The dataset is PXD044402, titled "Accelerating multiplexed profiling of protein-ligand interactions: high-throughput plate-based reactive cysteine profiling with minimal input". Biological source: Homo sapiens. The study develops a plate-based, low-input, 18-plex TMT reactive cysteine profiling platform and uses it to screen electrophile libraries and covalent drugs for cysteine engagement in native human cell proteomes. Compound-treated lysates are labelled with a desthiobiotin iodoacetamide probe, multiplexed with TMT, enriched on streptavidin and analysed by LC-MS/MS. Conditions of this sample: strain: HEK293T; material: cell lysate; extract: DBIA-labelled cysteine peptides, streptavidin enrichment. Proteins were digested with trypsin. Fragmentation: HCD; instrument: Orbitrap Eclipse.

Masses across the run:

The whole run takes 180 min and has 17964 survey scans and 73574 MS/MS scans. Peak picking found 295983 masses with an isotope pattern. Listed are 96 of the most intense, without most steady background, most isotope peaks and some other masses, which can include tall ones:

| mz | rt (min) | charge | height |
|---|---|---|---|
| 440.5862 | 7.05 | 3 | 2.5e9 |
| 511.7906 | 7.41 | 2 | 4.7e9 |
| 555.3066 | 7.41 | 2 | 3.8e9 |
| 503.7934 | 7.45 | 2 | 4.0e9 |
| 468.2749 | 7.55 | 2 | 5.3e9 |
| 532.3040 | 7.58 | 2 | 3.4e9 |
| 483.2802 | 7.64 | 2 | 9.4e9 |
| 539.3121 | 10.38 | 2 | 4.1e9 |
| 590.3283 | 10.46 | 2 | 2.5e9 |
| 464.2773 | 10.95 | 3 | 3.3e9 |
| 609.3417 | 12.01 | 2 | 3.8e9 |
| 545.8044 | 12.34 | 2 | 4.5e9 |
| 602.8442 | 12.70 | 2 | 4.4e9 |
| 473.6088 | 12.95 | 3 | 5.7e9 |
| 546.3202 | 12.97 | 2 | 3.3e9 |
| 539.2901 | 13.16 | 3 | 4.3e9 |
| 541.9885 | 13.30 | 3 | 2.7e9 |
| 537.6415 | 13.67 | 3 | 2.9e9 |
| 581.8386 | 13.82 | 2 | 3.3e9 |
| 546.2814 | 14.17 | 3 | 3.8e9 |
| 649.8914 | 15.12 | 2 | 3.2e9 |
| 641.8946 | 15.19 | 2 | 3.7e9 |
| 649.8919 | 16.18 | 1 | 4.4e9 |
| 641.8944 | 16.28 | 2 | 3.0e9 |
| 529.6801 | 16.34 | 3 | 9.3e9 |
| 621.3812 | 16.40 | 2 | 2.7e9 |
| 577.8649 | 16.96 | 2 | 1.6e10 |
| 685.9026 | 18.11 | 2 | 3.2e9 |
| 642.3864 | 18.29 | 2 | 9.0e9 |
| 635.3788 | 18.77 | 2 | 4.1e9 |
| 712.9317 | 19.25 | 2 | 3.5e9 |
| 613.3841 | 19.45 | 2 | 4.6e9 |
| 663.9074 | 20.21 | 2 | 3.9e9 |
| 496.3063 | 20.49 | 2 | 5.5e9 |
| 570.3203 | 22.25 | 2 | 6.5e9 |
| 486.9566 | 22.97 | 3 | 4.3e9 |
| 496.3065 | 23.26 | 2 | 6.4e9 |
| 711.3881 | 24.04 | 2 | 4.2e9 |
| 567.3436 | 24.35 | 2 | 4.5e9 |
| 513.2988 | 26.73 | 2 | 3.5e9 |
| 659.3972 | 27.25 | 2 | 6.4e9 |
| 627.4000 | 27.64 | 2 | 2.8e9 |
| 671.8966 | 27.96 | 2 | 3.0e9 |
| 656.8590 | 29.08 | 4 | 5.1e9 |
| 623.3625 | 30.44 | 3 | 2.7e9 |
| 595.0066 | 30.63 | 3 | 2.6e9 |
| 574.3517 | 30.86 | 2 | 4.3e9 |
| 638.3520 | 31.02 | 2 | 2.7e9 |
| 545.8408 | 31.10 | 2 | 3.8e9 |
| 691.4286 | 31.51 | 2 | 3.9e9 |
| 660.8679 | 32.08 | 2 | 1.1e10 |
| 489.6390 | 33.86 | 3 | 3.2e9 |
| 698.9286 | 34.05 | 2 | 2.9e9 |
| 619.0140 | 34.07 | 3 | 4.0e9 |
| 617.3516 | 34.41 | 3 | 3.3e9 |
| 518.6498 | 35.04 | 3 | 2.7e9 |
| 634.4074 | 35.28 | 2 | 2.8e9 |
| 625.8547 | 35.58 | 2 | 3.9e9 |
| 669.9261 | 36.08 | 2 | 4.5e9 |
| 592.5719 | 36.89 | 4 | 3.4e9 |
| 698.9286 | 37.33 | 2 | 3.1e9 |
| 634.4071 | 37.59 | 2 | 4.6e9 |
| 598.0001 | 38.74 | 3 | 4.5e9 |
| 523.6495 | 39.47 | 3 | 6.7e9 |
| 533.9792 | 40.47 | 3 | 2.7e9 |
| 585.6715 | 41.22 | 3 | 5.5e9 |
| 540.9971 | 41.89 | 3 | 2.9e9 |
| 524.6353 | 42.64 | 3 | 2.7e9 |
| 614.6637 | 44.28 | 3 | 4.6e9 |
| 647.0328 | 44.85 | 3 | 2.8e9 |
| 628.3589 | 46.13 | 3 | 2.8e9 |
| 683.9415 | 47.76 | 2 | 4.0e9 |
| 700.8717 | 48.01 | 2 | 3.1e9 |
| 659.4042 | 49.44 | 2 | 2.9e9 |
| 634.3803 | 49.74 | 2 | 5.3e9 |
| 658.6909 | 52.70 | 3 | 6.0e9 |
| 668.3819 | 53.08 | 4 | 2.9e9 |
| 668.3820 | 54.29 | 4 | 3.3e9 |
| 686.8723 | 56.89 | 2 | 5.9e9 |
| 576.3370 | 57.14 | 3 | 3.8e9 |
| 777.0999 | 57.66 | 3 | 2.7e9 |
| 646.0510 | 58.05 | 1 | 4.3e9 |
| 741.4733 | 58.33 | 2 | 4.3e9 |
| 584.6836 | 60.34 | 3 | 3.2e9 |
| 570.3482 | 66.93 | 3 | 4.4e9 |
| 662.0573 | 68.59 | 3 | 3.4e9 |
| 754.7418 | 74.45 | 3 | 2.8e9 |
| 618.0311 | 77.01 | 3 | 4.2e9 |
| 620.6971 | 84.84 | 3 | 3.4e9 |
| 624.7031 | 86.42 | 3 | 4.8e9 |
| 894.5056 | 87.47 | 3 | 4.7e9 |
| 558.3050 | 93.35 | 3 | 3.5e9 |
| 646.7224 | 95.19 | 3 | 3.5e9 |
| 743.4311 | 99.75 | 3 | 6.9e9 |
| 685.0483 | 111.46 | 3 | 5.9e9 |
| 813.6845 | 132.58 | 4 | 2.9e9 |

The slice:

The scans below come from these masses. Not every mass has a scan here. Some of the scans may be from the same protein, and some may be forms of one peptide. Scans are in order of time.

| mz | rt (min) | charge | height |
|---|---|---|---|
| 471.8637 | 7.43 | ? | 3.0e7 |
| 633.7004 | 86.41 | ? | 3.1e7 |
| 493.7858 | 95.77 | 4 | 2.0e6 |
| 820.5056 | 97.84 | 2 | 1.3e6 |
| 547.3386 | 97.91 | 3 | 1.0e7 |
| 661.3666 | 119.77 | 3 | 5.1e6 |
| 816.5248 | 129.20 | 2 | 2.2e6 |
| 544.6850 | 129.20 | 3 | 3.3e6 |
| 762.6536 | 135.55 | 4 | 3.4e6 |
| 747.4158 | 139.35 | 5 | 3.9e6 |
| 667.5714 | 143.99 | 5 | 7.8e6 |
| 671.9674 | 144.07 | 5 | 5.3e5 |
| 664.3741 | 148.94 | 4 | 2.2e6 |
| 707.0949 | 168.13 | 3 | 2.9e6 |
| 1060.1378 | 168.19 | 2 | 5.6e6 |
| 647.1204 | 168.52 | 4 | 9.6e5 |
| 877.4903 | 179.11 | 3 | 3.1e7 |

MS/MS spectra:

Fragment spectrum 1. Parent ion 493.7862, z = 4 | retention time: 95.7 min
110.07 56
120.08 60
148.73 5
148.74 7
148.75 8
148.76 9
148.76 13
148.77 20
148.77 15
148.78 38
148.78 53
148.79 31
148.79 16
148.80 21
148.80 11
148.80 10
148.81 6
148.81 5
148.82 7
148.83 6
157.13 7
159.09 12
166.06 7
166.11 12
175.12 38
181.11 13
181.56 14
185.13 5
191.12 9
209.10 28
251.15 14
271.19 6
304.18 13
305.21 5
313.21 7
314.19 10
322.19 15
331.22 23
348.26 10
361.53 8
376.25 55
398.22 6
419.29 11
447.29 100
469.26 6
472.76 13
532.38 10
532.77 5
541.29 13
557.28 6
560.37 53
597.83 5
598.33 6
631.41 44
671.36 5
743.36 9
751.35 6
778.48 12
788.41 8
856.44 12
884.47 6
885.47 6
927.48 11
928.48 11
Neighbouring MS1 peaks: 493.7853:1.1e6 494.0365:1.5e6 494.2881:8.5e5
Matched peaks: 175.12 [y1 +R], 331.22 [y2 +R], 166.11 [y2++], 472.76 [y7++], 541.29 [y8++ +H], 597.83 [y9++ +L], 671.36 [y10++ +F], 376.25 [b1 +[TMTpro]-A], 447.29 [b2 +A], 560.37 [b3 +I], 631.41 [b4 +A], 778.48 [b5 +F], 313.21 [y2-H2O], 314.19 [y2-NH3], 557.28 [y4-NH3], 743.36 [y5-NH3], 856.44 [y6-NH3], 927.48 [y7-NH3], 532.77 [y8-NH3++], 348.26 [a1], 419.29 [a2], 532.38 [a3], 157.13 [int. AI-CO], 181.11 [int. HA-CO], 185.13 [int. AI], 209.10 [int. HA], 251.15 [int. LH], 322.19 [int. LHA], 398.22 [int. FLH], 469.26 [int. AFLH], 110.07 [imm. H], 120.08 [imm. F], 159.09 [imm. W], 305.21 [whole tag], 598.33 [y9++ M+1], 928.48 [y7-NH3 M+1]
Rank 1: [TMTpro]-AAIAFLHALWQDRR (very high, 99%)
Source protein: Nucleoporin NUP188 (NUP188, Q5SRE5)

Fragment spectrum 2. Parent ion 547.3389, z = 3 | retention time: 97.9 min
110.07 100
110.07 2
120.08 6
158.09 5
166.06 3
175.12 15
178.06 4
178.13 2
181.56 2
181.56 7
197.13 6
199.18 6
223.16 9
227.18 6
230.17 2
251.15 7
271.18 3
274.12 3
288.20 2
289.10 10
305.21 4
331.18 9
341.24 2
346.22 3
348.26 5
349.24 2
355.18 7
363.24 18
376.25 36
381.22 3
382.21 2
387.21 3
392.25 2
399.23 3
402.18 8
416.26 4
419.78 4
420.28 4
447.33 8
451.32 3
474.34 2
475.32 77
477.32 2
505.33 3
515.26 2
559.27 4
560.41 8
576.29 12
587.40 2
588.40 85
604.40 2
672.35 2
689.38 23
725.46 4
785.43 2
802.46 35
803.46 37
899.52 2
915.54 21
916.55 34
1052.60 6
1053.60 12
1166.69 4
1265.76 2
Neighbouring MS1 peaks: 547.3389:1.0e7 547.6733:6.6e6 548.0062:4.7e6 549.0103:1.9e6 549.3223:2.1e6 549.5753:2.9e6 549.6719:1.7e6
Matched peaks: 175.12 [y1 +R], 288.20 [y2 +L], 416.26 [y3 +Q], 576.29 [y4 +C[Carbamidomethyl]], 689.38 [y5 +L], 802.46 [y6 +L], 915.54 [y7 +L], 1052.60 [y8 +H], 376.25 [b1 +[TMTpro]-A], 475.32 [b2 +V], 588.40 [b3 +I], 725.46 [b4 +H], 363.24 [b4++], 419.78 [b5++ +L], 158.09 [y1-NH3], 271.18 [y2-NH3], 399.23 [y3-NH3], 559.27 [y4-NH3], 672.35 [y5-NH3], 785.43 [y6-NH3], 348.26 [a1], 447.33 [a2], 560.41 [a3], 199.18 [int. LL-CO], 223.16 [int. IH-CO], 227.18 [int. LL], 251.15 [int. IH], 274.12 [int. LC[Carbamidomethyl]], 289.10 [int. C[Carbamidomethyl]Q], 387.21 [int. LLC[Carbamidomethyl]], 402.18 [int. LC[Carbamidomethyl]Q], 477.32 [int. IHLL], 515.26 [int. LLC[Carbamidomethyl]Q], 110.07 [imm. H], 305.21 [whole tag], 420.28 [b5++ M+1]
Rank 1: [TMTpro]-AVIHLLLC[Carbamidomethyl]QLR (very high, 99%)
Source protein: DNA-directed RNA polymerase I subunit RPA1 (POLR1A, O95602)

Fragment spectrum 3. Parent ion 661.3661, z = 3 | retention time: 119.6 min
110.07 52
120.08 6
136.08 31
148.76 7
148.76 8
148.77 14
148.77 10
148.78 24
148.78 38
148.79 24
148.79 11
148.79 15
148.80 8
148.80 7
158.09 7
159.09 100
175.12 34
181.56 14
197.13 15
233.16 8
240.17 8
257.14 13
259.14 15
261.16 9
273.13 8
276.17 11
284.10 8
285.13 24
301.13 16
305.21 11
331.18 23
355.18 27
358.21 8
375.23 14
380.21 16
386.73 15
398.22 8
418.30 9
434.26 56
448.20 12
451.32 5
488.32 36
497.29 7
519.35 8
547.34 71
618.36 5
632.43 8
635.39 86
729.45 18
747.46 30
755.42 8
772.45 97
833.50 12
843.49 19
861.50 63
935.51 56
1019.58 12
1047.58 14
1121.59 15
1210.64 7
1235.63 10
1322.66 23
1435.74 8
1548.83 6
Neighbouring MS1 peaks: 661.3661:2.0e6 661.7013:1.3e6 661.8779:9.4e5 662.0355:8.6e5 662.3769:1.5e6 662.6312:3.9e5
Matched peaks: 175.12 [y1 +R], 276.17 [y2 +T], 375.23 [y3 +V], 488.32 [y4 +L], 635.39 [y5 +F], 772.45 [y6 +H], 386.73 [y6++], 935.51 [y7 +Y], 1121.59 [y8 +W], 1235.63 [y9 +N], 1322.66 [y10 +S], 1435.74 [y11 +L], 1548.83 [y12 +L], 434.26 [b1 +[TMTpro]-E], 547.34 [b2 +L], 747.46 [b4 +LS], 861.50 [b5 +N], 1047.58 [b6 +W], 1210.64 [b7 +Y], 158.09 [y1-NH3], 259.14 [y2-NH3], 358.21 [y3-NH3], 618.36 [y5-NH3], 755.42 [y6-NH3], 729.45 [b4-H2O], 843.49 [b5-H2O], 519.35 [a2], 632.43 [a3], 833.50 [a5], 1019.58 [a6], 233.16 [int. FL-CO], 257.14 [int. HF-CO], 261.16 [int. FL], 273.13 [int. NW-CO], 285.13 [int. HF], 301.13 [int. NW], 398.22 [int. HFL], 448.20 [int. YHF], 497.29 [int. HFLV], 110.07 [imm. H], 120.08 [imm. F], 136.08 [imm. Y], 159.09 [imm. W], 305.21 [whole tag]
Rank 1: [TMTpro]-ELLSNWYHFLVTR (very high, 99%)
Source protein: Nuclear pore complex protein Nup85 (NUP85, Q9BW27)

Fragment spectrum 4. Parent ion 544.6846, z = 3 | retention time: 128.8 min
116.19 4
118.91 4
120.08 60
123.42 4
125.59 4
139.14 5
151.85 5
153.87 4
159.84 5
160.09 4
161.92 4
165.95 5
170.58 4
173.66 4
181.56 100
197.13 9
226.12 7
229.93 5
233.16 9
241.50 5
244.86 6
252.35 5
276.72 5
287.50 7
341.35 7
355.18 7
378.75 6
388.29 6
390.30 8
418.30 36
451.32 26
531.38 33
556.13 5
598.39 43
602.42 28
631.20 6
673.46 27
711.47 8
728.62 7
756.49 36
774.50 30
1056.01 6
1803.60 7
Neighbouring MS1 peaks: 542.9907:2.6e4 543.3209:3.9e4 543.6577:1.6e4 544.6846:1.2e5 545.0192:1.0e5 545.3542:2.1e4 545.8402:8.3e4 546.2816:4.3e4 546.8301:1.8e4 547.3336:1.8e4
Matched peaks: 451.32 [y1 +K[TMTpro]], 598.39 [y2 +F], 711.47 [y3 +L], 418.30 [b1 +[TMTpro]-I], 531.38 [b2 +I], 602.42 [b3 +A], 673.46 [b4 +A], 774.50 [b5 +T], 756.49 [b5-H2O], 390.30 [a1], 120.08 [imm. F]
Rank 1: [TMTpro]-IIAATFLFK[TMTpro] (very high, 99%)
Source protein: Isopentenyl-diphosphate Delta-isomerase 1 (IDI1, Q13907)

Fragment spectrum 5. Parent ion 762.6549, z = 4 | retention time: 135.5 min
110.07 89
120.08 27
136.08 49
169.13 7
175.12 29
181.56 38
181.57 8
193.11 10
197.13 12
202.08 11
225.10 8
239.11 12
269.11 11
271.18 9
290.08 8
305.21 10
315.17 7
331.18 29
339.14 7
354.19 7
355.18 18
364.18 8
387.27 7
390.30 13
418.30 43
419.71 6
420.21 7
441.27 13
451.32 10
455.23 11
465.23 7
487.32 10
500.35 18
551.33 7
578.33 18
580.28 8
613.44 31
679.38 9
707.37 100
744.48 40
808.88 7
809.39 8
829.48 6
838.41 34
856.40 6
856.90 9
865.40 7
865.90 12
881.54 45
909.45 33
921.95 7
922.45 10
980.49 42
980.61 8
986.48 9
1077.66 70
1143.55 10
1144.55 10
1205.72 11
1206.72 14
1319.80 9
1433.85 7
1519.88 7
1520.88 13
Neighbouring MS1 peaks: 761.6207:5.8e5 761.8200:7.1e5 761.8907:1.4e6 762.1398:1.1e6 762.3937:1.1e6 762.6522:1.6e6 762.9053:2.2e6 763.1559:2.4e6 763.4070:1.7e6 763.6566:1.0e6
Matched peaks: 175.12 [y1 +R], 387.27 [y3 +VL], 500.35 [y4 +L], 613.44 [y5 +I], 744.48 [y6 +M], 881.54 [y7 +H], 441.27 [y7++], 980.61 [y8 +V], 1077.66 [y9 +P], 1205.72 [y10 +Q], 1519.88 [y13 +SNL], 418.30 [b1 +[TMTpro]-I], 578.33 [b2 +C[Carbamidomethyl]], 707.37 [b3 +E], 838.41 [b4 +M], 909.45 [b5 +A], 980.49 [b6 +A], 1143.55 [b7 +Y], 865.40 [b12++], 921.95 [b13++ +L], 271.18 [y2-NH3], 856.40 [b12-H2O++], 390.30 [a1], 679.38 [a3], 169.13 [int. PV-CO], 197.13 [int. PV], 202.08 [int. SN], 225.10 [int. HS], 239.11 [int. TH], 269.11 [int. HM], 290.08 [int. C[Carbamidomethyl]E], 315.17 [int. SNL], 339.14 [int. HSN], 465.23 [int. PVHM], 110.07 [imm. H], 120.08 [imm. F], 136.08 [imm. Y], 305.21 [whole tag], 856.90 [b12-H2O++ M+1], 865.90 [b12++ M+1], 922.45 [b13++ M+1], 1144.55 [b7 M+1], 1206.72 [y10 M+1], 1520.88 [y13 M+1]
Rank 1: [TMTpro]-IC[Carbamidomethyl]EMAAYFTHSNLQPVHMILVLR (very high, 99%)
Source protein: Coatomer subunit alpha (COPA, P53621)

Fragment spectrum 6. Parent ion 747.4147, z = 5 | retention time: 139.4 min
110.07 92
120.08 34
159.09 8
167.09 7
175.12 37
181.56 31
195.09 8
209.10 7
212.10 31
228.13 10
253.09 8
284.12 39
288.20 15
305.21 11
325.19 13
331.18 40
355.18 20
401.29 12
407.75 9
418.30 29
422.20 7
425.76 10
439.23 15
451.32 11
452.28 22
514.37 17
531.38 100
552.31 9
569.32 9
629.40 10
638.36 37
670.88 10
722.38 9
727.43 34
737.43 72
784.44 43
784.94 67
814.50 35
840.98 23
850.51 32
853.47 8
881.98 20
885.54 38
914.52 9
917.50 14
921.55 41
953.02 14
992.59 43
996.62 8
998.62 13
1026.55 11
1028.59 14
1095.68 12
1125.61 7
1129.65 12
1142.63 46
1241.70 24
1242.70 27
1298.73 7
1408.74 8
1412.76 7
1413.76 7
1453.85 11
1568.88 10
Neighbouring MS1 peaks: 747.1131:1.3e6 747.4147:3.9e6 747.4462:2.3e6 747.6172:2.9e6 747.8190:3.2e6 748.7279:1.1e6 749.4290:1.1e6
Matched peaks: 175.12 [y1 +R], 996.62 [y5], 1095.68 [y6 +V], 1568.88 [y11], 784.94 [y11++], 853.47 [y12++ +H], 569.32 [y12+++], 881.98 [y13++ +G], 917.50 [y14++ +A], 953.02 [y15++ +A], 1026.55 [y16++ +F], 452.28 [b1 +[TMTpro]-F], 638.36 [b2 +W], 737.43 [b3 +V], 850.51 [b4 +L], 921.55 [b5 +A], 992.59 [b6 +A], 1129.65 [b7 +H], 670.88 [b9++ +PN], 784.44 [b11++ +LN], 840.98 [b12++ +L], 914.52 [b13++ +F], 167.09 [int. GH-CO], 195.09 [int. GH], 209.10 [int. AH], 212.10 [int. PN], 228.13 [int. NL], 253.09 [int. HD], 325.19 [int. PNL], 439.23 [int. PNLN], 552.31 [int. PNLNL], 110.07 [imm. H], 120.08 [imm. F], 159.09 [imm. W], 305.21 [whole tag]
Rank 1: [TMTpro]-FWVLAAHPNLNLFAAGHDGGMIVFK[TMTpro]LER at M+1 (very high, 99%)
Source protein: Coatomer subunit alpha (COPA, P53621)

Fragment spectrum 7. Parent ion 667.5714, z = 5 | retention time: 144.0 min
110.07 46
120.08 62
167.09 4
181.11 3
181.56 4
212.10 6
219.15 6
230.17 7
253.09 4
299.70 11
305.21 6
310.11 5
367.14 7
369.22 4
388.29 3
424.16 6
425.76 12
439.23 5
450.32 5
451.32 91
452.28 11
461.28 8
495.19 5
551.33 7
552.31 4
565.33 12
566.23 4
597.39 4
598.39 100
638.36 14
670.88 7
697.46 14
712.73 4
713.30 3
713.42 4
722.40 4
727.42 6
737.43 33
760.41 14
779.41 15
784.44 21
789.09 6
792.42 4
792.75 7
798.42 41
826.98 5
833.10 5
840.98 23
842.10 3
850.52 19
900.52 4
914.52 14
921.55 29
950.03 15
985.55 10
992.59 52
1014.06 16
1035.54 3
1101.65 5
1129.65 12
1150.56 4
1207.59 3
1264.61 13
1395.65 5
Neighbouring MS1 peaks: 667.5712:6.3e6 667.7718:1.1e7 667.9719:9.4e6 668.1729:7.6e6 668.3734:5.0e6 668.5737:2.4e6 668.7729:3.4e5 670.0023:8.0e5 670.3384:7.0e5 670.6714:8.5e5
Matched peaks: 451.32 [y1 +K[TMTpro]], 598.39 [y2 +F], 299.70 [y2++], 697.46 [y3 +V], 452.28 [b1 +[TMTpro]-F], 638.36 [b2 +W], 737.43 [b3 +V], 850.52 [b4 +L], 921.55 [b5 +A], 992.59 [b6 +A], 1129.65 [b7 +H], 565.33 [b7++], 670.88 [b9++ +PN], 727.42 [b10++ +L], 784.44 [b11++ +N], 840.98 [b12++ +L], 914.52 [b13++ +F], 950.03 [b14++ +A], 985.55 [b15++ +A], 1014.06 [b16++ +G], 760.41 [b18+++ +HD], 779.41 [b19+++ +G], 798.42 [b20+++ +G], 842.10 [b21+++ +M], 1101.65 [a7], 212.10 [int. PN], 253.09 [int. HD], 310.11 [int. GHD], 367.14 [int. GHDG], 439.23 [int. PNLN], 552.31 [int. PNLNL], 110.07 [imm. H], 120.08 [imm. F], 305.21 [whole tag]
Rank 1: [TMTpro]-FWVLAAHPNLNLFAAGHDGGMIVFK[TMTpro] (very high, 99%)
Source protein: Coatomer subunit alpha (COPA, P53621)

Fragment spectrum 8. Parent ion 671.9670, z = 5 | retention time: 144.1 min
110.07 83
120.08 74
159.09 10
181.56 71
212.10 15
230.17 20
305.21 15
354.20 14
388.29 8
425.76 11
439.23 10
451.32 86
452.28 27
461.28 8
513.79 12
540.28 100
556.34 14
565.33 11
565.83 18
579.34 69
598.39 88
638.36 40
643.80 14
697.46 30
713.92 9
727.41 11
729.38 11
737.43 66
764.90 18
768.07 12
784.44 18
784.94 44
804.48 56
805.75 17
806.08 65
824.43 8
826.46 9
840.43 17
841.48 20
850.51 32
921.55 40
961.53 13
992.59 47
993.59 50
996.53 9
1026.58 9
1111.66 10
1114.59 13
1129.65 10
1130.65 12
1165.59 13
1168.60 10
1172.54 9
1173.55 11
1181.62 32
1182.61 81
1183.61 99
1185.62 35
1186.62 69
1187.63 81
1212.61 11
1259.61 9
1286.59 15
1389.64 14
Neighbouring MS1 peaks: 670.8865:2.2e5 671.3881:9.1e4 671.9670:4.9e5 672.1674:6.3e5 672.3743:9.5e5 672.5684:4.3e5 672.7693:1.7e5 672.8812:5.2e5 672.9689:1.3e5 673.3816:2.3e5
Relative to scan 7, this peptide measures about 21.98 Da heavier. Shared peaks include scan 7's b6, b7, b7++, b10++, b11++, y1, y2 and y3. Moved by the same mass, divided by the ion's charge: that scan's b20+++ to 805.75.
Matched peaks: 451.32 [y1 +K[TMTpro]], 598.39 [y2 +F], 697.46 [y3 +V], 729.38 [y11++], 764.90 [y12++ +A], 1182.61 [y19++], 452.28 [b1 +[TMTpro]-F], 638.36 [b2 +W], 737.43 [b3 +V], 850.51 [b4 +L], 921.55 [b5 +A], 992.59 [b6 +A], 1129.65 [b7 +H], 565.33 [b7++], 727.41 [b10++ +PNL], 784.44 [b11++ +N], 805.75 [b20+++], 212.10 [int. PN], 439.23 [int. PNLN], 110.07 [imm. H], 120.08 [imm. F], 159.09 [imm. W], 305.21 [whole tag], 993.59 [b6 M+1], 1130.65 [b7 M+1]
Rank 1: [TMTpro]-FWVLAAHPNLNLFAAGHDGGMIVFK[TMTpro] and a sodium ion in place of a proton (+21.982 Da), position not fixed by the fragments (high, 90%)
Source protein: Coatomer subunit alpha (COPA, P53621)

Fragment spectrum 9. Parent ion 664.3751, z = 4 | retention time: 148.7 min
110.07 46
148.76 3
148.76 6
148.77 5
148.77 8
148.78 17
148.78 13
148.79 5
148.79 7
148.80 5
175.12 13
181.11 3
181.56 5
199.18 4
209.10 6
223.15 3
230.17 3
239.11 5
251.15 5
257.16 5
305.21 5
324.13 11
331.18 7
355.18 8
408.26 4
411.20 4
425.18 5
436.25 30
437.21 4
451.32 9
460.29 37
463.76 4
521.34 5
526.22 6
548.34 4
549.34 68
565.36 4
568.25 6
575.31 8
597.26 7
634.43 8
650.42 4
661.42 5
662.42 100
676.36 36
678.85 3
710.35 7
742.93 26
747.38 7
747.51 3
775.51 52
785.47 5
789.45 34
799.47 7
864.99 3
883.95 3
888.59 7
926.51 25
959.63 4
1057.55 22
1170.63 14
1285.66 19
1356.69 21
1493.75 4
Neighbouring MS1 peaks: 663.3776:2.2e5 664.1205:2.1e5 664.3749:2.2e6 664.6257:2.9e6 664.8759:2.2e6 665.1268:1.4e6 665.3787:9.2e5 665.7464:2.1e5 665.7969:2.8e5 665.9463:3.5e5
Matched peaks: 175.12 [y1 +R], 460.29 [y4 +SVV], 575.31 [y5 +D], 676.36 [y6 +T], 789.45 [y7 +L], 926.51 [y8 +H], 463.76 [y8++], 1057.55 [y9 +M], 1170.63 [y10 +I], 1285.66 [y11 +D], 1356.69 [y12 +A], 678.85 [y12++], 1493.75 [y13 +H], 747.38 [y13++], 883.95 [y16++ +ATT], 436.25 [b1 +[TMTpro]-M], 549.34 [b2 +L], 662.42 [b3 +L], 775.51 [b4 +I], 888.59 [b5 +I], 959.63 [b6 +A], 742.93 [b11++], 799.47 [b12++ +I], 864.99 [b13++ +M], 257.16 [y2-NH3], 408.26 [a1], 521.34 [a2], 634.43 [a3], 747.51 [a4], 181.11 [int. HA-CO], 209.10 [int. HA], 223.15 [int. HL-CO], 239.11 [int. TH], 251.15 [int. HL], 324.13 [int. HAD], 411.20 [int. ATTH], 425.18 [int. THAD], 437.21 [int. HADI], 110.07 [imm. H], 305.21 [whole tag]
Rank 1: [TMTpro]-MLLIIATTHADIMHLTDSVVR (very high, 99%)
Source protein: Nucleoporin NUP188 (NUP188, Q5SRE5)

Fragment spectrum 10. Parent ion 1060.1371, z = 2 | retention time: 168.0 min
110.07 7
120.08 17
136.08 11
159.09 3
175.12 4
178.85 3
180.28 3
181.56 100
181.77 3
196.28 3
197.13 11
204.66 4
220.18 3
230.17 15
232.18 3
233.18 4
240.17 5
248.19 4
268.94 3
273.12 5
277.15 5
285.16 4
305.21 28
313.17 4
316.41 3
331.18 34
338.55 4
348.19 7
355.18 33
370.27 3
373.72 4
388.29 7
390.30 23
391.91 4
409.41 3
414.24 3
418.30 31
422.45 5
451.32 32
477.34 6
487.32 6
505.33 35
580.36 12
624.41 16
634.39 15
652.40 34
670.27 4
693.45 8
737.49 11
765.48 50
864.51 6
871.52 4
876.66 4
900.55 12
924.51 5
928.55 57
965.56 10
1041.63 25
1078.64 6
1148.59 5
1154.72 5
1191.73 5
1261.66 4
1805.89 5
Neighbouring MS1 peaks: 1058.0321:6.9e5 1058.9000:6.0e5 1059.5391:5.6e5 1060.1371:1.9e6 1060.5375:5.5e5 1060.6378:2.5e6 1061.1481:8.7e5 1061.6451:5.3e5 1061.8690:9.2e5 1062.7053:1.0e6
Matched peaks: 451.32 [y1 +K[TMTpro]], 580.36 [y2 +E], 693.45 [y3 +L], 864.51 [y5 +GN], 965.56 [y6 +T], 1078.64 [y7 +I], 1191.73 [y8 +L], 418.30 [b1 +[TMTpro]-L], 505.33 [b2 +S], 652.40 [b3 +F], 765.48 [b4 +L], 928.55 [b5 +Y], 1041.63 [b6 +L], 1154.72 [b7 +I], 487.32 [b2-H2O], 634.39 [b3-H2O], 390.30 [a1], 477.34 [a2], 624.41 [a3], 737.49 [a4], 900.55 [a5], 273.12 [int. TGN], 277.15 [int. LY], 285.16 [int. GNL], 348.19 [int. SFL], 120.08 [imm. F], 136.08 [imm. Y], 305.21 [whole tag]
Rank 1: [TMTpro]-LSFLYLITGNLEK[TMTpro] (very high, 99%)
Source protein: Coatomer subunit alpha (COPA, P53621)

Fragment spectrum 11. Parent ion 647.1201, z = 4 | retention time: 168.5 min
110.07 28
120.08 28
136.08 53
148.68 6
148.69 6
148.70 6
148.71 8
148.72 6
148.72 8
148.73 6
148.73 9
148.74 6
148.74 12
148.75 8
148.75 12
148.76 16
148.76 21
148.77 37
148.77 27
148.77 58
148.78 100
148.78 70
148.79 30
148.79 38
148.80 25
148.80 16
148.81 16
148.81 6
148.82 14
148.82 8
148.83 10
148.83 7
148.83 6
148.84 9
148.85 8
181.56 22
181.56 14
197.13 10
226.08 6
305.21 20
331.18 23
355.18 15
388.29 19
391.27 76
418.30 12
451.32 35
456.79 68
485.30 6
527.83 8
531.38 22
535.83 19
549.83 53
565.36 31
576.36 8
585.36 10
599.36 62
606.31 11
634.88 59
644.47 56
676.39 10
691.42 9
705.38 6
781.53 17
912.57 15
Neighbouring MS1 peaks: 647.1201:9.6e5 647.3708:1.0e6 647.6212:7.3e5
Matched peaks: 451.32 [y1 +K[TMTpro]], 565.36 [y2 +N], 418.30 [b1 +[TMTpro]-L], 531.38 [b2 +L], 644.47 [b3 +L], 781.53 [b4 +H], 391.27 [b4++], 912.57 [b5 +M], 456.79 [b5++], 549.83 [b6++ +W], 599.36 [b7++ +V], 634.88 [b8++ +A], 691.42 [b9++ +L], 676.39 [y3-NH3], 110.07 [imm. H], 120.08 [imm. F], 136.08 [imm. Y], 305.21 [whole tag]
Rank 1: [TMTpro]-LLLHMWVALFYSNQNK[TMTpro] (very high, 99%)
Source protein: Protein TASOR 2 (TASOR2, Q5VWN6)

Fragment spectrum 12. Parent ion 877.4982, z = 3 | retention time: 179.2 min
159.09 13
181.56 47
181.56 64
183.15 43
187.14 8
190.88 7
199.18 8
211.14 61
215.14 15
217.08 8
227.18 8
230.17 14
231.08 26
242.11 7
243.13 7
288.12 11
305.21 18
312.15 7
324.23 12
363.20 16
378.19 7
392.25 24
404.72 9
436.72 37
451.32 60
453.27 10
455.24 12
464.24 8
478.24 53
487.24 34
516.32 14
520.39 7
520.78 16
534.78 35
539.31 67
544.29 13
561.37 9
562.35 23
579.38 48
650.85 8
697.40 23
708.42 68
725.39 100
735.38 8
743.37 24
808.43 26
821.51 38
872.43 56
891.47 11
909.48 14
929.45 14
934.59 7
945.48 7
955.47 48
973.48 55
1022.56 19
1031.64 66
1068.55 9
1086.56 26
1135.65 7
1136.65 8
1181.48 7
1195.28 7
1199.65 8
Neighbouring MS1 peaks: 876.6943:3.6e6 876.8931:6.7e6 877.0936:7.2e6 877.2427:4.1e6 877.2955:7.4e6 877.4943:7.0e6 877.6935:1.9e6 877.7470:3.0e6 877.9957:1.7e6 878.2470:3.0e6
Matched peaks: 451.32 [y1 +K[TMTpro]], 579.38 [y2 +Q], 708.42 [y3 +E], 821.51 [y4 +L], 934.59 [y5 +L], 1031.64 [y6 +P], 516.32 [y6++], 392.25 [b1 +[TMTpro]-S], 539.31 [b2 +F], 725.39 [b3 +W], 872.43 [b4 +M[Oxidation]], 973.48 [b5 +T], 1086.56 [b6 +L], 1199.65 [b7 +L], 561.37 [y2-H2O], 562.35 [y2-NH3], 808.43 [b4-CH4SO], 909.48 [b5-CH4SO], 955.47 [b5-H2O], 1022.56 [b6-CH4SO], 1068.55 [b6-H2O], 1135.65 [b7-CH4SO], 697.40 [a3], 945.48 [a5], 183.15 [int. LP-CO], 187.14 [int. TL-CO], 199.18 [int. LL-CO], 211.14 [int. LP], 215.14 [int. TL], 217.08 [int. TD], 227.18 [int. LL], 243.13 [int. LE], 288.12 [int. TDA], 324.23 [int. LPL], 453.27 [int. PLLE], 159.09 [imm. W], 305.21 [whole tag], 1136.65 [b7-CH4SO M+1]
Rank 1: [TMTpro]-SFWM[Oxidation]TLLTDALPLLEQK[TMTpro] (very high, 99%)
Source protein: Nuclear pore complex protein Nup85 (NUP85, Q9BW27)

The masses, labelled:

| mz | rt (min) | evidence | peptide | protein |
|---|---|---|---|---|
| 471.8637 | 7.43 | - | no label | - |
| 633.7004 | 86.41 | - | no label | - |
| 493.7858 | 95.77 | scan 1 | [TMTpro]-AAIAFLHALWQDRR | NUP188 |
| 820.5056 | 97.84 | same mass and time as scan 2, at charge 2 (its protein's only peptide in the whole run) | [TMTpro]-AVIHLLLC[Carbamidomethyl]QLR | POLR1A (rests on one peptide) |
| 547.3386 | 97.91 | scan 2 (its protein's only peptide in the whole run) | [TMTpro]-AVIHLLLC[Carbamidomethyl]QLR | POLR1A (rests on one peptide) |
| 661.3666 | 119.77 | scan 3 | [TMTpro]-ELLSNWYHFLVTR | NUP85 |
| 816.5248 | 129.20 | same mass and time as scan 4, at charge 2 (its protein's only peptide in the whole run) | [TMTpro]-IIAATFLFK[TMTpro] | IDI1 (rests on one peptide) |
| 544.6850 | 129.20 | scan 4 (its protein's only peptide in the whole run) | [TMTpro]-IIAATFLFK[TMTpro] | IDI1 (rests on one peptide) |
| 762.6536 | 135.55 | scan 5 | [TMTpro]-IC[Carbamidomethyl]EMAAYFTHSNLQPVHMILVLR | COPA |
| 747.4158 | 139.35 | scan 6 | [TMTpro]-FWVLAAHPNLNLFAAGHDGGMIVFK[TMTpro]LER at M+1 | COPA |
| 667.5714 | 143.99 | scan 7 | [TMTpro]-FWVLAAHPNLNLFAAGHDGGMIVFK[TMTpro] | COPA |
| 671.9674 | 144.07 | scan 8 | [TMTpro]-FWVLAAHPNLNLFAAGHDGGMIVFK[TMTpro] and a sodium ion in place of a proton (+21.982 Da), position not fixed by the fragments | COPA |
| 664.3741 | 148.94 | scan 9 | [TMTpro]-MLLIIATTHADIMHLTDSVVR | NUP188 |
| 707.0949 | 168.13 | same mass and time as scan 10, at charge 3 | [TMTpro]-LSFLYLITGNLEK[TMTpro] | COPA |
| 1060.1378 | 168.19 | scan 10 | [TMTpro]-LSFLYLITGNLEK[TMTpro] | COPA |
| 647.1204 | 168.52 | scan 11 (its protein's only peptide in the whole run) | [TMTpro]-LLLHMWVALFYSNQNK[TMTpro] | TASOR2 (rests on one peptide) |
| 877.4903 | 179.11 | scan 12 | [TMTpro]-SFWM[Oxidation]TLLTDALPLLEQK[TMTpro] | NUP85 |

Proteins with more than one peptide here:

- Scans 1 and 9: 2 peptides of Nucleoporin NUP188 (NUP188, Q5SRE5). These scans cover residues 983-996 and 1109-1129 of its 1749 residues.
- Scans 3 and 12: 2 peptides of Nuclear pore complex protein Nup85 (NUP85, Q9BW27). These scans cover residues 299-311 and 572-588 of its 656 residues.
- Scans 5, 6, 7, 8 and 10: 4 peptides of Coatomer subunit alpha (COPA, P53621). These scans cover residues 294-321, 703-715 and 1084-1106 of its 1224 residues.